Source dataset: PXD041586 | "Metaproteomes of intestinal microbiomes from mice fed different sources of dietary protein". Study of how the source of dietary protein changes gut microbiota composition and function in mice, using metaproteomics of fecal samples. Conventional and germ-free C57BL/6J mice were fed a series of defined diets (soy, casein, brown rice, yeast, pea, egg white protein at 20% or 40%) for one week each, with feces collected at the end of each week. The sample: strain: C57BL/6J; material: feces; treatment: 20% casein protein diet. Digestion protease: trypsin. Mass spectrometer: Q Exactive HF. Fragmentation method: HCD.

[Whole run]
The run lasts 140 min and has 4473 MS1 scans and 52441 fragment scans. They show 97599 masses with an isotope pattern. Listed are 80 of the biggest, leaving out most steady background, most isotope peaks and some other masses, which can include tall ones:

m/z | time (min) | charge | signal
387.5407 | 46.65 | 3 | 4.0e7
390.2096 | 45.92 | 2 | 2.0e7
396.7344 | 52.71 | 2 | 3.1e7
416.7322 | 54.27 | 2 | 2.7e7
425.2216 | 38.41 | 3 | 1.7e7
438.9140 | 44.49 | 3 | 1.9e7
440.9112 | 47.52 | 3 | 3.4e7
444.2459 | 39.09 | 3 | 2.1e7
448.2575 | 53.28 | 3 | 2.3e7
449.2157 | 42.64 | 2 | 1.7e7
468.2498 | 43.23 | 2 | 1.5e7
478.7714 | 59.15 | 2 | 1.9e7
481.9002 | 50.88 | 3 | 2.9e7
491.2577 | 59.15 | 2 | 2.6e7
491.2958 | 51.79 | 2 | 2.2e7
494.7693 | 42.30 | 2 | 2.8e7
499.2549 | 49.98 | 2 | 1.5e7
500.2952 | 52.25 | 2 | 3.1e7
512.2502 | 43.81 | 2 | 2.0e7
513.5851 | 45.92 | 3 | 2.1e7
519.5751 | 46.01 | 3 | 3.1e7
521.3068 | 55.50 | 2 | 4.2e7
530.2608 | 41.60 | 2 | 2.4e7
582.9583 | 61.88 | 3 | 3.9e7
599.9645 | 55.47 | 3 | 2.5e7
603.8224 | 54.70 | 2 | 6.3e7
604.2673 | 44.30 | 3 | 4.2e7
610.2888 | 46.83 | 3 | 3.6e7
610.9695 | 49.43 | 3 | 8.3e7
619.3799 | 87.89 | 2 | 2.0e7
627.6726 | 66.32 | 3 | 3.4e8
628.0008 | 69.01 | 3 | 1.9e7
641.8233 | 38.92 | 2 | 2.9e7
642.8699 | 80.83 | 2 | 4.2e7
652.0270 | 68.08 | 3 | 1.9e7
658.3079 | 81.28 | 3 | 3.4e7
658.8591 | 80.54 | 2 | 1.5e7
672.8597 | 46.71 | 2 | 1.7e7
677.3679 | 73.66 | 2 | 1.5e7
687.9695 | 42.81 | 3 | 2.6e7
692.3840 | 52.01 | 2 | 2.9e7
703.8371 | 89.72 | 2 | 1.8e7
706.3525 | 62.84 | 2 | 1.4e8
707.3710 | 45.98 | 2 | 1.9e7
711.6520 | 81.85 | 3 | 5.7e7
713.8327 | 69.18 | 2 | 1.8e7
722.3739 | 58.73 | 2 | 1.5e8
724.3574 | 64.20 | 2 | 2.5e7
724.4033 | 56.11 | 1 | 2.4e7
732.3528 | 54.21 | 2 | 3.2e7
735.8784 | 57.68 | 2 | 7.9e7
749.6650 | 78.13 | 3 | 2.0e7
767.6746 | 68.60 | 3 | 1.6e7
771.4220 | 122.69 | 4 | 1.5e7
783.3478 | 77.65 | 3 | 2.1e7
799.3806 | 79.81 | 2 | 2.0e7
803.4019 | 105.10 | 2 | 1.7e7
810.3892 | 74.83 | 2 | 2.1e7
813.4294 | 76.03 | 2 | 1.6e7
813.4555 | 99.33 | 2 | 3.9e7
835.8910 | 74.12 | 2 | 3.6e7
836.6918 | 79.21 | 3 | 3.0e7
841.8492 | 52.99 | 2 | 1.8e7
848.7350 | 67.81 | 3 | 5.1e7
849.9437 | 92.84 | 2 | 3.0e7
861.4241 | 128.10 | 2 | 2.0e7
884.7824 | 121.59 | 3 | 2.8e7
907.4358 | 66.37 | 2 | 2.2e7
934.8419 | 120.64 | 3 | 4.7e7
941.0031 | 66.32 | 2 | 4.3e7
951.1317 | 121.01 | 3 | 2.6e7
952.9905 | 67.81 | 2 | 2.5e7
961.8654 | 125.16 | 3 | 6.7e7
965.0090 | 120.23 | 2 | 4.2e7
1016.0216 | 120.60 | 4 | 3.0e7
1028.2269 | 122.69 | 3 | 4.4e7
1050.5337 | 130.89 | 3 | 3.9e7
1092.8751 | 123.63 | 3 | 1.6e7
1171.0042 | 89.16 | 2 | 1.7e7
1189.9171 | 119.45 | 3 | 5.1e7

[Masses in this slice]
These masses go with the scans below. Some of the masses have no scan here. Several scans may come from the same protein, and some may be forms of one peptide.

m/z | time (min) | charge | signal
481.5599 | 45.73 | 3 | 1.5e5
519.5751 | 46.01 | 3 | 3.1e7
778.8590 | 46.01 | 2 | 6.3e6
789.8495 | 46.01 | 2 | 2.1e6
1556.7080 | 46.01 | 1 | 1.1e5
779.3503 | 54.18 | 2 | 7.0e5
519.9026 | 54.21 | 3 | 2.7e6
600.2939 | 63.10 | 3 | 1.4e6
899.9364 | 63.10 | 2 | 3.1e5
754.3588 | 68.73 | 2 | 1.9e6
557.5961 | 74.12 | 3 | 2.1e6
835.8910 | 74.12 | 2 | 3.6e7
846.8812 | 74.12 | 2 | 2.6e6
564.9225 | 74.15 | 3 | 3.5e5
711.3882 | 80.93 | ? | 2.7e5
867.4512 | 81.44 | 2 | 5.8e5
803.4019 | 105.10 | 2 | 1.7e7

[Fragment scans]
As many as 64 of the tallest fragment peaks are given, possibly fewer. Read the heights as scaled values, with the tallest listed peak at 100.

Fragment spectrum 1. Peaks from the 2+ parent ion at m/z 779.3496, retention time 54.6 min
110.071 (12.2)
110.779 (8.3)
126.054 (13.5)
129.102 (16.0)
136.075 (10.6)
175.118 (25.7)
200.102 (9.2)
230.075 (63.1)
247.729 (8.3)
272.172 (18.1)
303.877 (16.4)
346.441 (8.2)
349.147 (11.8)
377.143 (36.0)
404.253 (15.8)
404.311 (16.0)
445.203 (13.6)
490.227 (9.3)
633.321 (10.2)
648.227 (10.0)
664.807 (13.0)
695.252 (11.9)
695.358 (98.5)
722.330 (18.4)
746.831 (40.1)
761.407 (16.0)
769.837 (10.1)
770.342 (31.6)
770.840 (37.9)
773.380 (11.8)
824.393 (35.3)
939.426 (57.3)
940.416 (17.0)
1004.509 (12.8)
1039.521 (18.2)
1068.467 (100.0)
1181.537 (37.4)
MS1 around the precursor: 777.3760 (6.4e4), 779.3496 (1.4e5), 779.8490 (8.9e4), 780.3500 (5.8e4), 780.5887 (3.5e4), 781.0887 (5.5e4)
Shortlist:
  NN(+0.98)FLEDEPSAQHR	80%
  N(+0.98)NFLEDEPSAQHR	20%
Same sequence; the site is what is uncertain.
Marked peaks (top candidate):
mz,ion
110.07,Imm-H
175.12,y_1
200.10,int(AQ)
230.08,b_2
349.15,a_3
377.14,b_3
490.23,b_4
664.81,y_11²⁺
695.36,y_6
722.33,y_12²⁺
770.34,precursor-H2O²⁺
770.84,precursor-NH3²⁺
824.39,y_7
939.43,y_8
1068.47,y_9
1181.54,y_10

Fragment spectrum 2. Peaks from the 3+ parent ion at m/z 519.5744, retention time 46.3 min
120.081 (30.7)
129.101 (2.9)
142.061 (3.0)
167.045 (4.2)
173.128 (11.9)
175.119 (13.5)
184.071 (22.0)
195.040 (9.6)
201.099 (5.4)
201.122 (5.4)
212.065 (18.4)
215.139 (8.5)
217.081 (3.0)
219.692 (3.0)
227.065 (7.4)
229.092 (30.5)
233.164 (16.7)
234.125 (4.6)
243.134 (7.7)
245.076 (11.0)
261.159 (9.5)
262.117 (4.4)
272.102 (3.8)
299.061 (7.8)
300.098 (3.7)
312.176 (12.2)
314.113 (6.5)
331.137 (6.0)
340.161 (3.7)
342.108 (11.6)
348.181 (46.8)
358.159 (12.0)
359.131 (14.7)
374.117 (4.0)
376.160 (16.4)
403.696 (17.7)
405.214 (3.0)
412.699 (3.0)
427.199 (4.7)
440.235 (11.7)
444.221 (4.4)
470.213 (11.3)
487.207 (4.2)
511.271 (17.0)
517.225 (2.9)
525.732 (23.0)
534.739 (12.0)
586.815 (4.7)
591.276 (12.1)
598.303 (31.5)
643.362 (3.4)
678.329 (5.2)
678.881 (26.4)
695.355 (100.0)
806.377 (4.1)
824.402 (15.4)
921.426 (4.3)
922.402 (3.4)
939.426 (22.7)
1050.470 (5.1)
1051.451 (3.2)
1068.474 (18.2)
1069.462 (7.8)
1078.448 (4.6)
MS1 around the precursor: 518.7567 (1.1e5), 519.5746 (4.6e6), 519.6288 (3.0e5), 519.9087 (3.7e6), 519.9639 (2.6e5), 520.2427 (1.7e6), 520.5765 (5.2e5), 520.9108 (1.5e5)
Shortlist:
  NNFLEDEPSAQHR	99%
Marked peaks:
mz,ion
120.08,Imm-F
175.12,y_1
201.10,a_2
212.07,b_2-NH3
215.14,int(LE-CO)
217.08,int(ED-CO)
227.07,int(ED-H2O)
229.09,b_2
233.16,int(FL-CO)
243.13,int(LE)
245.08,int(ED)
261.16,int(FL)
262.12,int(NF)
312.18,y_2
348.18,y_6²⁺
358.16,int(LED)
359.13,b_3-NH3
374.12,int(EDE)
376.16,b_3
403.70,y_7-H2O²⁺
412.70,y_7²⁺
440.24,y_3
470.21,y_8²⁺
511.27,y_4
525.73,y_9-H2O²⁺
534.74,y_9²⁺
591.28,y_10²⁺
598.30,y_5
678.33,y_6-NH3
695.36,y_6
824.40,y_7
922.40,y_8-NH3
939.43,y_8
1051.45,y_9-NH3
1068.47,y_9

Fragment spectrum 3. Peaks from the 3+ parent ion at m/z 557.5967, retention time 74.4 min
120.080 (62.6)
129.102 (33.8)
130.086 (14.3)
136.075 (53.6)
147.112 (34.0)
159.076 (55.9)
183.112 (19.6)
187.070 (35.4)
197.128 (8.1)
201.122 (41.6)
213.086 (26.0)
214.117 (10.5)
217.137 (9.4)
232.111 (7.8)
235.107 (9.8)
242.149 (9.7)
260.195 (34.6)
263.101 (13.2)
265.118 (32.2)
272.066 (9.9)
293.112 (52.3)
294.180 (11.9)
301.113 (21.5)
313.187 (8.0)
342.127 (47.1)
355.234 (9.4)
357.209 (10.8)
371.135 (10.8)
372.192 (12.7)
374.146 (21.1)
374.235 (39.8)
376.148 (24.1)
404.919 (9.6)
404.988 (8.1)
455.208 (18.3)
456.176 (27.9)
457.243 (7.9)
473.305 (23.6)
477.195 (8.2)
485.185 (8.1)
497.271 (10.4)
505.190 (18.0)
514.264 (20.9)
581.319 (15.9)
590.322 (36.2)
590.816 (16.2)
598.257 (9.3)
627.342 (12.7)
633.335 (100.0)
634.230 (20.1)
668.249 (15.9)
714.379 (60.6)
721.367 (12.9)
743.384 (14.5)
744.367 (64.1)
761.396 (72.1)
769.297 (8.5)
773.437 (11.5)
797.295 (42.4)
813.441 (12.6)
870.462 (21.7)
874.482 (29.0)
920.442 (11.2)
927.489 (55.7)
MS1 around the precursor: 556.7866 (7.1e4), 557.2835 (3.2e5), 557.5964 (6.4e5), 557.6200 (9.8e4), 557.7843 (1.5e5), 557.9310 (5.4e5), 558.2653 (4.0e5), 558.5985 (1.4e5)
Shortlist:
  YEYPDELQC(+57.02)VNLK	99%
Marked peaks:
mz,ion
129.10,y_1-H2O
130.09,y_1-NH3
136.08,Imm-Y
147.11,y_1
213.09,int(PD)
214.12,int(VN)
242.15,int(LQ)
260.20,y_2
265.12,a_2
293.11,b_2
342.13,int(PDE)
357.21,y_3-NH3
374.15,int(C(+57.02)VN)
374.24,y_3
376.15,int(YPD)
455.21,int(PDEL)
456.18,b_3
473.31,y_4
505.19,int(EYPD)
633.34,y_5
668.25,b_5
744.37,y_6-NH3
761.40,y_6
769.30,a_6
797.30,b_6
874.48,y_7

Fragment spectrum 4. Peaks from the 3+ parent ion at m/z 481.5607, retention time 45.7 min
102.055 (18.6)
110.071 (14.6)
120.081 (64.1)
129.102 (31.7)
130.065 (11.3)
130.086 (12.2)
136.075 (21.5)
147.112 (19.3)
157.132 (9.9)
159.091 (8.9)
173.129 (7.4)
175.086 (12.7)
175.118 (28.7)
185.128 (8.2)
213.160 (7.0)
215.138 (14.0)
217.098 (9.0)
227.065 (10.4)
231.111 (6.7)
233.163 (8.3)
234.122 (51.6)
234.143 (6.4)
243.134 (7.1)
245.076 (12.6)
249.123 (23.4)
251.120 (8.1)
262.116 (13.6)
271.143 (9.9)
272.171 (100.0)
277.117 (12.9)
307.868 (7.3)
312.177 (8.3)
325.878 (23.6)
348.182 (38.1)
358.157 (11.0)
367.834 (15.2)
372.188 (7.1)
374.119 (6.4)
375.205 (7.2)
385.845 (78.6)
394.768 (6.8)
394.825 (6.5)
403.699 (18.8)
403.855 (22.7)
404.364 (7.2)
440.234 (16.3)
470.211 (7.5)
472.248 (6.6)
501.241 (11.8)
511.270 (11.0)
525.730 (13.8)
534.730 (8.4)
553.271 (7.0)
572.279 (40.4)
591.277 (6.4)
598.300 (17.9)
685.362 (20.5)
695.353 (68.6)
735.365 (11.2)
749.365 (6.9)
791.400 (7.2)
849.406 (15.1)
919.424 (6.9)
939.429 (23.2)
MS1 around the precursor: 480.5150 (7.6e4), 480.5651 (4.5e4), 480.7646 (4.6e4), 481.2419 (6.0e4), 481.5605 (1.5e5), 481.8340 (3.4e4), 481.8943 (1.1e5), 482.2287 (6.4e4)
Compared with scan 2, the neutral mass is about 114.04 Da lighter. Recurring here: that scan's y_4, y_5, y_6, y_6²⁺, y_8, y_8²⁺, y_9²⁺ and y_10²⁺. Shifted by that mass: scan 2's b_3 to 262.12 (b_2 here).
Shortlist:
  NFLEDEPSAQHR	99%
Marked peaks:
mz,ion
102.06,Imm-E
110.07,Imm-H
120.08,Imm-F
175.12,y_1
234.12,a_2
262.12,b_2
312.18,y_2
348.18,y_6²⁺
358.16,int(LED)
374.12,int(EDE)
375.21,b_3
403.70,y_7-H2O²⁺
440.23,y_3
470.21,y_8²⁺
511.27,y_4
525.73,y_9-H2O²⁺
534.73,y_9²⁺
591.28,y_10²⁺
598.30,y_5
695.35,y_6
939.43,y_8

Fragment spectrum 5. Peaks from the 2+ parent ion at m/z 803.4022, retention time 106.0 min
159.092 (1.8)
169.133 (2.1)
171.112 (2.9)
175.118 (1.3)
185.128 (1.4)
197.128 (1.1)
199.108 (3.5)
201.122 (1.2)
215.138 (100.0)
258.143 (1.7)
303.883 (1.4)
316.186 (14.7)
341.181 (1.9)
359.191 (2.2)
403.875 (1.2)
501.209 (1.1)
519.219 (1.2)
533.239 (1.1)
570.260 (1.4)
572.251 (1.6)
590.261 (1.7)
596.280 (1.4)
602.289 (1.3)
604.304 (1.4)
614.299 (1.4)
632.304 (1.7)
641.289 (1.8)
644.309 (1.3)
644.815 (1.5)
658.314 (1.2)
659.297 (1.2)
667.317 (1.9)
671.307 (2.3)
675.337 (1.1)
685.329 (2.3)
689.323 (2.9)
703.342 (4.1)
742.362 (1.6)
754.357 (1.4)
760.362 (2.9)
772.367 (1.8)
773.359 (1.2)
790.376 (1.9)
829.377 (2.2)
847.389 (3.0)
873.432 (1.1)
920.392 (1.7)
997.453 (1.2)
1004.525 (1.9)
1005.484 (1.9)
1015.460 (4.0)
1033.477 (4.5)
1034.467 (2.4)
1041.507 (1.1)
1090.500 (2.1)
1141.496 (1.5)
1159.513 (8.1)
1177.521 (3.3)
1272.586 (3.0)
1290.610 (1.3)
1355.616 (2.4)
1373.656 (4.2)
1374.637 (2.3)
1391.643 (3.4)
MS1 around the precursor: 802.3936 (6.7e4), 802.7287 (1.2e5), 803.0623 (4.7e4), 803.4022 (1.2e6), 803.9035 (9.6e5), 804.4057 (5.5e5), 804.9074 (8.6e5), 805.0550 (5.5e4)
Shortlist:
  LGSTC(+57.02)LASGWGSITPV	99%
Marked peaks:
mz,ion
159.09,Imm-W
171.11,b_2
185.13,int(LA)
197.13,y_2-H2O
199.11,int(TP)
201.12,int(SI)
215.14,y_2
258.14,b_3
316.19,y_3
341.18,b_4-H2O
359.19,b_4
501.21,b_5-H2O
519.22,b_5
614.30,b_6-H2O
632.30,b_6
685.33,b_7-H2O
703.34,b_7
772.37,b_8-H2O
790.38,b_8
829.38,b_9-H2O
847.39,b_9
1005.48,a_10
1015.46,b_10-H2O
1033.48,b_10
1090.50,b_11
1159.51,b_12-H2O
1177.52,b_12
1272.59,b_13-H2O
1290.61,b_13
1373.66,b_14-H2O
1391.64,b_14

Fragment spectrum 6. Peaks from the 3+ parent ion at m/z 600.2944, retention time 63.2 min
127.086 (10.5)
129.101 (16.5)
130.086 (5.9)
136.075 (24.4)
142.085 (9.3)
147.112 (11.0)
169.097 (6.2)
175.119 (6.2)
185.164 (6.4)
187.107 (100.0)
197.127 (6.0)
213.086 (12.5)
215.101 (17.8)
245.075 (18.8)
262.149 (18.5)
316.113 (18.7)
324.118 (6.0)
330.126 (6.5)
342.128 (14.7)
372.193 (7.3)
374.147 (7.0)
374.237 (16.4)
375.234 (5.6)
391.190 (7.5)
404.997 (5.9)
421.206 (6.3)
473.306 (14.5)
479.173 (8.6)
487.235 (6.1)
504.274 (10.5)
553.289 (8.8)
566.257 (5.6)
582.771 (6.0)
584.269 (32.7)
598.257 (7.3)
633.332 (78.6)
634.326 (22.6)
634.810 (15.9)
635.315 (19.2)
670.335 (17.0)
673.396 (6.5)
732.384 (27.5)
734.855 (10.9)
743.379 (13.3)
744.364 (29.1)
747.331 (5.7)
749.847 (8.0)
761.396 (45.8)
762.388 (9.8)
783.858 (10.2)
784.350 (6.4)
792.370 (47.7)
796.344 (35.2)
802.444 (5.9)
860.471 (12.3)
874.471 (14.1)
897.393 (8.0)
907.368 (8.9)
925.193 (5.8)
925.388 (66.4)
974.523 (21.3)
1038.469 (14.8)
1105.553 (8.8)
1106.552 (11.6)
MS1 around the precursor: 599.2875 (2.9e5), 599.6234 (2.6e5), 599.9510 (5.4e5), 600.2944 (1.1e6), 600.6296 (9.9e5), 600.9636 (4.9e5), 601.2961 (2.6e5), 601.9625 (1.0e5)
Against scan 3, this peptide measures about 128.09 Da heavier. The peaks in common include that scan's y_1, y_3, y_4, y_5, y_6 and y_7. Shifted by that mass: that scan's b_2 to 421.21 (b_3 here), b_3 to 584.27 (b_4 here), b_5 to 796.34 (b_6 here), b_6 to 925.39 (b_7 here).
Shortlist:
  KYEYPDELQC(+57.02)VNLK	99%
Marked peaks:
mz,ion
129.10,y_1-H2O
130.09,y_1-NH3
136.08,Imm-Y
147.11,y_1
324.12,int(PDE-H2O)
342.13,int(PDE)
374.15,int(C(+57.02)VN)
374.24,y_3
421.21,b_3
473.31,y_4
566.26,b_4-H2O
584.27,b_4
633.33,y_5
744.36,y_6-NH3
761.40,y_6
796.34,b_6
874.47,y_7
897.39,a_7
907.37,b_7-H2O
925.39,b_7
1038.47,b_8

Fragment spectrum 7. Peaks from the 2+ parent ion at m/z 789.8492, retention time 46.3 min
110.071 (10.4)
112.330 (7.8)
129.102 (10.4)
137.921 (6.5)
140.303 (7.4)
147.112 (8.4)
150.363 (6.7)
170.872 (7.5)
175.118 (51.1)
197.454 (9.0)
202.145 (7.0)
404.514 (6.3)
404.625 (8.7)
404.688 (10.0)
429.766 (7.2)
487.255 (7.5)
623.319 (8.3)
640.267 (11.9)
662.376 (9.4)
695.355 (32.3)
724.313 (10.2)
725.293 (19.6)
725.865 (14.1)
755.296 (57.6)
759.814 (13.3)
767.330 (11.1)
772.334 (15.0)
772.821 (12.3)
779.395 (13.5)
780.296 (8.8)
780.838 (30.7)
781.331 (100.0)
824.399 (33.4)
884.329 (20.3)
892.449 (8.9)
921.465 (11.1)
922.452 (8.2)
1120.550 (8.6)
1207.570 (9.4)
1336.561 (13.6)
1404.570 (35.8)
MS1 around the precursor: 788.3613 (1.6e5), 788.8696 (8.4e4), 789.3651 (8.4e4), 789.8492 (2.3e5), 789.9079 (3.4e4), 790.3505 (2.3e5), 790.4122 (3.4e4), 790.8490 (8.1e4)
Shortlist: no confident match

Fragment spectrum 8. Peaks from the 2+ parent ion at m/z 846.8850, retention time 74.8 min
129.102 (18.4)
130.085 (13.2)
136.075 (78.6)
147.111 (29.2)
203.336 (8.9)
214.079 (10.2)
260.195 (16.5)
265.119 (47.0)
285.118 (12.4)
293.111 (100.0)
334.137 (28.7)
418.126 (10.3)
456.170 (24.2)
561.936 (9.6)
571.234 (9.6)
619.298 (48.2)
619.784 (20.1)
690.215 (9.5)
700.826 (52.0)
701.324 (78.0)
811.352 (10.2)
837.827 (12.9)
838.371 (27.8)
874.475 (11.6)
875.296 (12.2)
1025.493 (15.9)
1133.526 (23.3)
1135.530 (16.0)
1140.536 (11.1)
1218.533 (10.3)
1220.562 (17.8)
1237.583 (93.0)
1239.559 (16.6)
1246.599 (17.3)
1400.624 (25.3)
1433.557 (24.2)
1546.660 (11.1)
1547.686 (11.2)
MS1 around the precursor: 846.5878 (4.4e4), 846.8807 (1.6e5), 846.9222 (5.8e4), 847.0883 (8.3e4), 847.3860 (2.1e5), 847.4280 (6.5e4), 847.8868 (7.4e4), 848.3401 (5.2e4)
Against scan 3, the neutral mass is about 21.99 Da heavier. Recurring here: that scan's b_2, b_3, y_1, y_2 and y_7.
Shortlist:
  YEYPDELQC(+57.02)VNLK with a sodium ion in place of a proton (+21.982 Da); the site is not settled	90%
Marked peaks:
mz,ion
129.10,y_1-H2O
130.09,y_1-NH3
136.08,Imm-Y
147.11,y_1
260.20,y_2
265.12,a_2
293.11,b_2
456.17,b_3
619.30,y_10²⁺
700.83,y_11²⁺
701.32,y_11²⁺+i
838.37,precursor-NH3²⁺
874.48,y_7
1025.49,y_8
1140.54,y_9
1220.56,y_10-NH3
1237.58,y_10
1400.62,y_11
1433.56,b_11
1546.66,b_12

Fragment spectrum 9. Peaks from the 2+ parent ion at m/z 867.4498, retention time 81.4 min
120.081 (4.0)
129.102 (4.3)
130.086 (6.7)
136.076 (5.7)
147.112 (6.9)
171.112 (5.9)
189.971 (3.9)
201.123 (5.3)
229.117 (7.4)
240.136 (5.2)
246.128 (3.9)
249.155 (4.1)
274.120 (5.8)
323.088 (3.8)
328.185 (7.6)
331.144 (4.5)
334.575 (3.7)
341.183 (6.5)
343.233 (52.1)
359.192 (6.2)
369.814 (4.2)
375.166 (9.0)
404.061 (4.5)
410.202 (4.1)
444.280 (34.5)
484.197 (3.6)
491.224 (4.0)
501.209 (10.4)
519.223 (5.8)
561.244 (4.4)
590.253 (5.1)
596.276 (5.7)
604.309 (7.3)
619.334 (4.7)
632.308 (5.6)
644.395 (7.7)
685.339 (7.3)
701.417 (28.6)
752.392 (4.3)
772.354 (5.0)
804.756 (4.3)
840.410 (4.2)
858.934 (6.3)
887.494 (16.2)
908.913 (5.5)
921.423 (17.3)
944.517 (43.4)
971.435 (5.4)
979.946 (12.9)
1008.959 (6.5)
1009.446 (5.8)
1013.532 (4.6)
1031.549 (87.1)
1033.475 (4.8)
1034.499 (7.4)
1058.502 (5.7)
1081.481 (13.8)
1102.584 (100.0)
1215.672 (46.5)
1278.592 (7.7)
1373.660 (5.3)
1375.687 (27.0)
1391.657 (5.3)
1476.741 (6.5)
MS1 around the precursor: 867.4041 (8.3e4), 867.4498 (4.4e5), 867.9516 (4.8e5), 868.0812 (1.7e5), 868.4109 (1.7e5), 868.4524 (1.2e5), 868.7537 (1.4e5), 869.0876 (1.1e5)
Compared with scan 5, this peptide measures about 128.10 Da heavier. The peaks in common include that scan's b_2, b_4, b_5, b_6, b_10 and b_14. Moved by the same mass: that scan's y_2 to 343.23 (y_3 here), y_3 to 444.28 (y_4 here).
Shortlist:
  LGSTC(+57.02)LASGWGSITPVK	99%
Marked peaks:
mz,ion
129.10,y_1-H2O
130.09,y_1-NH3
147.11,y_1
171.11,b_2
201.12,int(SI)
240.14,b_3-H2O
246.13,int(C(+57.02)L-CO)
274.12,int(C(+57.02)L)
341.18,b_4-H2O
343.23,y_3
359.19,b_4
375.17,int(TC(+57.02)L)
444.28,y_4
491.22,a_5
501.21,b_5-H2O
519.22,b_5
604.31,a_6
632.31,b_6
644.40,y_6
701.42,y_7
858.93,precursor-NH3²⁺
887.49,y_8
944.52,y_9
1013.53,y_10-H2O
1031.55,y_10
1033.48,b_10
1102.58,y_11
1215.67,y_12
1375.69,y_13
1391.66,b_14
1476.74,y_14

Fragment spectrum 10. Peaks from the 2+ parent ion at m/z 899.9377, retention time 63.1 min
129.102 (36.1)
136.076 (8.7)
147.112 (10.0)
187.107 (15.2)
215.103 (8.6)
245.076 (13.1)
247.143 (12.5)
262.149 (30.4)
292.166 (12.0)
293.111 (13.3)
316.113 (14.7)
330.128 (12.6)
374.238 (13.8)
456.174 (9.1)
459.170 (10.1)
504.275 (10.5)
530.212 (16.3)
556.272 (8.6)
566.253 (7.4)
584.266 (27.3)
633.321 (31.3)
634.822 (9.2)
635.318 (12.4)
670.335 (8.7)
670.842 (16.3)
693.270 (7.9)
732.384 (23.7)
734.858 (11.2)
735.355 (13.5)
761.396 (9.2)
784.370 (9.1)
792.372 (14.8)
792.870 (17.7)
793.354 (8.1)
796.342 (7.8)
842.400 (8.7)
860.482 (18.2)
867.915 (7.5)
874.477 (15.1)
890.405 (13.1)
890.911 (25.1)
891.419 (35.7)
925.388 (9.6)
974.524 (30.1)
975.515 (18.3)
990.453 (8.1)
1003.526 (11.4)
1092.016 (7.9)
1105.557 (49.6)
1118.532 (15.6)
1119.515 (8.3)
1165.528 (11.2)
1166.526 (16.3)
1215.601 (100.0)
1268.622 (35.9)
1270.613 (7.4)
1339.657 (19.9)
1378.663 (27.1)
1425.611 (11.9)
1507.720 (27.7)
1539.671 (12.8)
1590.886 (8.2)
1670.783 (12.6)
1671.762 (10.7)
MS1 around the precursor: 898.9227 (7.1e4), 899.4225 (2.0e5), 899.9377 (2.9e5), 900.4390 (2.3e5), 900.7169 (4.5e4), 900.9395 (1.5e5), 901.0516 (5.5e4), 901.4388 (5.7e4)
Same neutral mass as scan 6, in a different charge state and at about the same time. Recurring here: scan 6's b_4, b_6, b_7, y_1, y_3, y_6 and y_7.
Shortlist:
  KYEYPDELQC(+57.02)VNLK	99%
Marked peaks:
mz,ion
129.10,y_1-H2O
136.08,Imm-Y
147.11,y_1
292.17,b_2
374.24,y_3
456.17,int(YEY)
556.27,a_4
566.25,b_4-H2O
584.27,b_4
761.40,y_6
796.34,b_6
874.48,y_7
891.42,precursor-NH3²⁺
925.39,b_7
1003.53,y_8
1118.53,y_9
1166.53,b_9
1215.60,y_10
1378.66,y_11
1425.61,b_11
1507.72,y_12
1539.67,b_12
1670.78,y_13

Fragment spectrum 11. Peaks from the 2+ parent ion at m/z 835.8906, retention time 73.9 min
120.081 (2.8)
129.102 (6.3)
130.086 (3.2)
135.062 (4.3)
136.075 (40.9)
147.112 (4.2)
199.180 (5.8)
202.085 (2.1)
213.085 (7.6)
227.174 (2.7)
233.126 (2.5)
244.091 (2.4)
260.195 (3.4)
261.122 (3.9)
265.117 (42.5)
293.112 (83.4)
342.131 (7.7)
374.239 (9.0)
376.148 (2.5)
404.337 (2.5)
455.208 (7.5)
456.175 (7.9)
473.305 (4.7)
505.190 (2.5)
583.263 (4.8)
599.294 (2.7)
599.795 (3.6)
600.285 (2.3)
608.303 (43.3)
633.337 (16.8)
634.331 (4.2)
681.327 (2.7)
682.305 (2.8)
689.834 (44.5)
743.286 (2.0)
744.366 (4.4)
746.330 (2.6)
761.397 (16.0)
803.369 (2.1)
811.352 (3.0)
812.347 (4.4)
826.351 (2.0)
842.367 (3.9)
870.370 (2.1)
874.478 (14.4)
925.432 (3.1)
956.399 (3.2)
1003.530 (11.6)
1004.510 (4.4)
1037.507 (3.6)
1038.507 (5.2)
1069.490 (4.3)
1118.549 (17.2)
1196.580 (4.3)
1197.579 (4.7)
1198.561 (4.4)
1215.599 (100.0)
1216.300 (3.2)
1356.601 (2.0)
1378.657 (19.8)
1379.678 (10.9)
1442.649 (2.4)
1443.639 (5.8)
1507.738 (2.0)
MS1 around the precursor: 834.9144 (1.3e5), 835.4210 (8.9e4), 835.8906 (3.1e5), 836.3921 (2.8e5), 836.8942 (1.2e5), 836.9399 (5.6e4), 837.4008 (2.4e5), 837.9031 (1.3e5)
The same neutral mass as scan 3, at another charge. Recurring here: scan 3's b_3, y_1, y_2, y_3, y_4, y_5, y_6 and y_7.
Shortlist:
  YEYPDELQC(+57.02)VNLK	99%
Marked peaks:
mz,ion
129.10,y_1-H2O
130.09,y_1-NH3
136.08,Imm-Y
147.11,y_1
213.09,int(PD)
233.13,int(YP-CO)
260.20,y_2
261.12,int(YP)
265.12,a_2
293.11,b_2
342.13,int(PDE)
374.24,y_3
376.15,int(YPD)
455.21,int(PDEL)
456.18,b_3
473.31,y_4
505.19,int(EYPD)
599.29,y_10-H2O²⁺
599.80,y_10-NH3²⁺
608.30,y_10²⁺
633.34,y_5
681.33,y_11-NH3²⁺
689.83,y_11²⁺
744.37,y_6-NH3
761.40,y_6
874.48,y_7
1118.55,y_9
1197.58,y_10-H2O
1215.60,y_10
1378.66,y_11

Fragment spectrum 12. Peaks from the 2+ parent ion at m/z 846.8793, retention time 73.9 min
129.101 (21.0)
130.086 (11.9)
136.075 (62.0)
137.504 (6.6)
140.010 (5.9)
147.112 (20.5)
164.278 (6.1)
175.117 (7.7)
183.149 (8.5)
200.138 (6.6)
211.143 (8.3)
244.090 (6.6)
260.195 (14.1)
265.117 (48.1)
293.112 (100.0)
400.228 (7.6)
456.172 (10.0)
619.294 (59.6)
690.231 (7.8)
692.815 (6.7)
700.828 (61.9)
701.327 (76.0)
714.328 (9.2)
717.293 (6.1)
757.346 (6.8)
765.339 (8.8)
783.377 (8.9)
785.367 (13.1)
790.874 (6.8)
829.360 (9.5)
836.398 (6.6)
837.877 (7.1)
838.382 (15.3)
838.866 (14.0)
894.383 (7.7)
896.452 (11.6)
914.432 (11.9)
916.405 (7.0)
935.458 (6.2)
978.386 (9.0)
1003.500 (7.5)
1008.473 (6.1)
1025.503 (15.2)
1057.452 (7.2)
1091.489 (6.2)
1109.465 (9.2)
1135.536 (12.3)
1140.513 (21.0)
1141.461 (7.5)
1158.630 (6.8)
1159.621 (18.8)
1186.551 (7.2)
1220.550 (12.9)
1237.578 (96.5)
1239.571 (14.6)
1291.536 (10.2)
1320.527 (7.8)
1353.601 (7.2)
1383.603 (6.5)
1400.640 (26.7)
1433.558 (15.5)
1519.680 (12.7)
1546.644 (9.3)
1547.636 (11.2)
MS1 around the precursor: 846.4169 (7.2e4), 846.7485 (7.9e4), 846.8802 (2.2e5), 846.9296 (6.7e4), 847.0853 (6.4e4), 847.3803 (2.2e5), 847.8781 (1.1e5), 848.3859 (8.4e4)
Shortlist: no reliable match

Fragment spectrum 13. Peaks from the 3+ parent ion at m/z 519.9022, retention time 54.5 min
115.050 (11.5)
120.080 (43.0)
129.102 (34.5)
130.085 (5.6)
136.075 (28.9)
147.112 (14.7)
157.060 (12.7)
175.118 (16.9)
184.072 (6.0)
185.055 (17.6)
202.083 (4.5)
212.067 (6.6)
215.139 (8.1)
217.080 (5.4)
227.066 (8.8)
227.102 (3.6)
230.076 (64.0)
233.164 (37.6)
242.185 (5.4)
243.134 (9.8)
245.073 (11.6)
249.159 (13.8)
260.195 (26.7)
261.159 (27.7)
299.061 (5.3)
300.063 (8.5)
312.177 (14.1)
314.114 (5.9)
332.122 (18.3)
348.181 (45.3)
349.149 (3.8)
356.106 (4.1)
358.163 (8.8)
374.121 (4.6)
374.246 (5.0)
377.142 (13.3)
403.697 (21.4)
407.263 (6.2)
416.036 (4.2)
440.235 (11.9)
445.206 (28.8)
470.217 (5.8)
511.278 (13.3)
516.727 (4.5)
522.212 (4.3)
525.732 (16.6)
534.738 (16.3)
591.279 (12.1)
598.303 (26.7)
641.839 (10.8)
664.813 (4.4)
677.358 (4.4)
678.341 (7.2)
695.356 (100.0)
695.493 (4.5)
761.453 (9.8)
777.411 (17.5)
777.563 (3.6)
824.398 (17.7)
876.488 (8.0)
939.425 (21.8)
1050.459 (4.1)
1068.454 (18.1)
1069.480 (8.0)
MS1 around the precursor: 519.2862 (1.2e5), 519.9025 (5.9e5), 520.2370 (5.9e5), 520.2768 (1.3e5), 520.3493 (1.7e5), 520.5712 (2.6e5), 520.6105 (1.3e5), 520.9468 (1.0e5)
Against scan 2, the neutral mass is about 0.98 Da heavier. The peaks in common include that scan's y_5, y_6, y_6²⁺, y_7, y_8, y_8²⁺, y_9²⁺ and y_10²⁺. Shifted by that mass: scan 2's b_2 to 230.08, b_3 to 377.14.
Shortlist:
  NN(+0.98)FLEDEPSAQHR	65%
  N(+0.98)NFLEDEPSAQHR	35%
Same sequence; the site is what is uncertain.
Marked peaks (top candidate):
mz,ion
120.08,Imm-F
175.12,y_1
202.08,a_2
212.07,b_2-H2O
215.14,int(LE-CO)
227.10,int(EP)
230.08,b_2
233.16,int(FL-CO)
243.13,int(LE)
261.16,int(FL)
312.18,y_2
348.18,y_6²⁺
349.15,a_3
356.11,int(EDE-H2O)
358.16,int(LED)
374.12,int(EDE)
377.14,b_3
403.70,y_7-H2O²⁺
440.24,y_3
470.22,y_8²⁺
525.73,y_9-H2O²⁺
534.74,y_9²⁺
591.28,y_10²⁺
598.30,y_5
664.81,y_11²⁺
695.36,y_6
824.40,y_7
939.43,y_8
1050.46,y_9-H2O

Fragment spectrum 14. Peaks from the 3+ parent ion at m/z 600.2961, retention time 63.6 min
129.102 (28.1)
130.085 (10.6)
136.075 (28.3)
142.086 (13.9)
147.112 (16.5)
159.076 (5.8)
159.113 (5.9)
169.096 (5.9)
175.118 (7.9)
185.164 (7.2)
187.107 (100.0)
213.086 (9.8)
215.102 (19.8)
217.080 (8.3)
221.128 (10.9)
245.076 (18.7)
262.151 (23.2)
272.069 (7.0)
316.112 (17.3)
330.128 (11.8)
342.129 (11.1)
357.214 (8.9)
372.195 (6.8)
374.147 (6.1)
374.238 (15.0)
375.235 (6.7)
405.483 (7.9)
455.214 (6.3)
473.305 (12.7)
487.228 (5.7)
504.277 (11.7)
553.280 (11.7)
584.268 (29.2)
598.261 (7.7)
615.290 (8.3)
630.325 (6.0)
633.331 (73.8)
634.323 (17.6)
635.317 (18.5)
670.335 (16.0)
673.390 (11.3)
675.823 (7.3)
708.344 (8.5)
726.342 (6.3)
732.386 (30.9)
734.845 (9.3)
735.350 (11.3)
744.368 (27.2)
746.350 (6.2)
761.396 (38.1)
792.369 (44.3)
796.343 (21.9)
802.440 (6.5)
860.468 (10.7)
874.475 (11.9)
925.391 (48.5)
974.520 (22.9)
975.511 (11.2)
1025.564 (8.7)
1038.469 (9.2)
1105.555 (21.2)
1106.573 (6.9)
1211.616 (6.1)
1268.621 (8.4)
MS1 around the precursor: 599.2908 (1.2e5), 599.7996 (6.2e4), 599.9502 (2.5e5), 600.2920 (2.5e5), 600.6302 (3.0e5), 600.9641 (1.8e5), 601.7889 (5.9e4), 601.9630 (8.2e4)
Same precursor as scan 6 and at about the same time. The peaks in common include scan 6's b_7, b_8, y_1, y_3, y_4, y_5, y_6 and y_7.
Shortlist:
  KYEYPDELQC(+57.02)VNLK	99%
Marked peaks:
mz,ion
129.10,y_1-H2O
130.09,y_1-NH3
136.08,Imm-Y
147.11,y_1
342.13,int(PDE)
357.21,y_3-NH3
374.15,int(C(+57.02)VN)
374.24,y_3
455.21,int(PDEL)
473.31,y_4
487.23,int(C(+57.02)VNL)
584.27,b_4
633.33,y_5
744.37,y_6-NH3
761.40,y_6
796.34,b_6
874.48,y_7
925.39,b_7
1038.47,b_8

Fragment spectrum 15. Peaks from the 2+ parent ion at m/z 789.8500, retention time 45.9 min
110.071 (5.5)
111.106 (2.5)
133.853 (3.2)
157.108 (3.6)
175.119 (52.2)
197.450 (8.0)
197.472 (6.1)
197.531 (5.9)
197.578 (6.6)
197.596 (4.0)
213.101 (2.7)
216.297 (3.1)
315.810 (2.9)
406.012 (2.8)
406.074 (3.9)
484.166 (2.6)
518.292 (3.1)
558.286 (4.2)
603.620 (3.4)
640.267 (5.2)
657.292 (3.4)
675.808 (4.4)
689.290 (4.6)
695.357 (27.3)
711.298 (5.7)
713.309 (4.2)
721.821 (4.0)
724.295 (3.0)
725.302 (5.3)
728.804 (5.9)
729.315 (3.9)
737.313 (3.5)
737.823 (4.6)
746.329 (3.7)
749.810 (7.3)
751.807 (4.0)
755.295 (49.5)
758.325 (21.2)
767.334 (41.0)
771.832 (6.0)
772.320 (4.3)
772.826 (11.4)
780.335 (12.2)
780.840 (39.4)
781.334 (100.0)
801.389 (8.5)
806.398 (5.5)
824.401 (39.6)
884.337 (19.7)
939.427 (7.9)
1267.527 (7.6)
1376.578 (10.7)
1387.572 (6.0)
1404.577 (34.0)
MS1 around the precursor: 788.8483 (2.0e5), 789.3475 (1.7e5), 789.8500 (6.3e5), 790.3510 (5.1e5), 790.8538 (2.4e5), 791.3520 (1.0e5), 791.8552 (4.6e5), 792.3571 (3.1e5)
Compared with scan 2, this peptide measures about 21.98 Da heavier. Shared peaks include that scan's y_1, y_6, y_7 and y_8.
Shortlist:
  NNFLEDEPSAQHR and a sodium ion in place of a proton (+21.982 Da), position not fixed by the fragments	90%
Marked peaks:
mz,ion
110.07,Imm-H
157.11,y_1-H2O
175.12,y_1
640.27,b_5
675.81,y_11²⁺
695.36,y_6
755.30,b_6
780.84,precursor-H2O²⁺
781.33,precursor-NH3²⁺
824.40,y_7
884.34,b_7
939.43,y_8
1267.53,b_11
1376.58,a_12
1404.58,b_12

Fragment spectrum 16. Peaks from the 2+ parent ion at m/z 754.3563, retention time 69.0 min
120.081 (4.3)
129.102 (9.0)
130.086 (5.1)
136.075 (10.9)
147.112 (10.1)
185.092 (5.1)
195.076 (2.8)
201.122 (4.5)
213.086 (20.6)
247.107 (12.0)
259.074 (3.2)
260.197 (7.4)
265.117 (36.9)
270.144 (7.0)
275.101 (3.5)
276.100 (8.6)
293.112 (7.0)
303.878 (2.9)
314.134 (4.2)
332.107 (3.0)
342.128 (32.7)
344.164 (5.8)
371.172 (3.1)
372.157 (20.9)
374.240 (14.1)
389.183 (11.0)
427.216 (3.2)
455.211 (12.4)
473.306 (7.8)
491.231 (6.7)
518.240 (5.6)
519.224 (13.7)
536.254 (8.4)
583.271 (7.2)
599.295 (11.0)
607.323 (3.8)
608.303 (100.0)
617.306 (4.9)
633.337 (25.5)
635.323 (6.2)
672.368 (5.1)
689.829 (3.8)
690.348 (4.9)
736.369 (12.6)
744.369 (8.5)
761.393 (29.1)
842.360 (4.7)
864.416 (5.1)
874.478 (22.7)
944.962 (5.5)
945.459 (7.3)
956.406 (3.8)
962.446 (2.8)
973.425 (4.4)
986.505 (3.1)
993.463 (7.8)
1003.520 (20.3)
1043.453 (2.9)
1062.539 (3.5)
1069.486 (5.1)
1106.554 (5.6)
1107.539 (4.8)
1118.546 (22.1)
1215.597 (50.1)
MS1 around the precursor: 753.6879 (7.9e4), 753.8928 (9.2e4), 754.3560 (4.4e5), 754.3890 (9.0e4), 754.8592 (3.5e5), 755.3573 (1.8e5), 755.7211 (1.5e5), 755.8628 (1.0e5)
Relative to scan 11, the neutral mass is about 163.07 Da lighter. The peaks in common include that scan's y_4, y_5, y_6, y_7, y_9, y_10, y_10²⁺ and y_11²⁺. Moved by the same mass: scan 11's b_3 to 293.11 (b_2 here).
Shortlist:
  EYPDELQC(+57.02)VNLK	99%
Marked peaks:
mz,ion
129.10,y_1-H2O
130.09,y_1-NH3
136.08,Imm-Y
147.11,y_1
185.09,int(PD-CO)
213.09,int(PD)
260.20,y_2
265.12,a_2
275.10,b_2-H2O
293.11,b_2
342.13,int(PDE)
372.16,b_3-H2O
374.24,y_3
455.21,int(PDEL)
473.31,y_4
583.27,int(PDELQ)
599.30,y_10-H2O²⁺
608.30,y_10²⁺
633.34,y_5
689.83,y_11²⁺
744.37,y_6-NH3
761.39,y_6
874.48,y_7
1003.52,y_8
1118.55,y_9
1215.60,y_10

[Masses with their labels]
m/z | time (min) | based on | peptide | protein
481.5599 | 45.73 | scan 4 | NFLEDEPSAQHR | Klk1
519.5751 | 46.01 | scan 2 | NNFLEDEPSAQHR | Klk1
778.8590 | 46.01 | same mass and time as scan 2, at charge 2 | NNFLEDEPSAQHR | Klk1
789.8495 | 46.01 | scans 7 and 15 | NNFLEDEPSAQHR plus a sodium ion in place of a proton (+21.982 Da), site not determined | Klk1
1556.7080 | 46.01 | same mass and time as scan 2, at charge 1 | NNFLEDEPSAQHR | Klk1
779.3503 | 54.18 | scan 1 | NN(+0.98)FLEDEPSAQHR (site uncertain) | Klk1
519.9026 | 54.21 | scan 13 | NN(+0.98)FLEDEPSAQHR (site uncertain) | Klk1
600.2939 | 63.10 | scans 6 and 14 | KYEYPDELQC(+57.02)VNLK | Klk1
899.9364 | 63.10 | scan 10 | KYEYPDELQC(+57.02)VNLK | Klk1
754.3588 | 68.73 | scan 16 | EYPDELQC(+57.02)VNLK | Klk1
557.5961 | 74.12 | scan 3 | YEYPDELQC(+57.02)VNLK | Klk1
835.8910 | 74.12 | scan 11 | YEYPDELQC(+57.02)VNLK | Klk1
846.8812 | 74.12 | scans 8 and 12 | YEYPDELQC(+57.02)VNLK plus a sodium ion in place of a proton (+21.982 Da), site not determined | Klk1
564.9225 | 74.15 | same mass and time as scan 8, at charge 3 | YEYPDELQC(+57.02)VNLK with a sodium ion in place of a proton (+21.982 Da) (unlocalised) | Klk1
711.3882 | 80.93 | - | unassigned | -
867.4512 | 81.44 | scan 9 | LGSTC(+57.02)LASGWGSITPVK | Klk1
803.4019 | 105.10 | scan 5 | LGSTC(+57.02)LASGWGSITPV | Klk1 (or a close relative)

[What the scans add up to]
- Scans 1, 2, 3, 4, 5, 6, 8, 9, 10, 11, 13, 14, 15 and 16: 7 peptides of Kallikrein-1 (Klk1, P15947, Mus musculus). These scans cover residues 78-90 and 148-177 of its 261 residues. 1 of the peptides could also come from a close relative.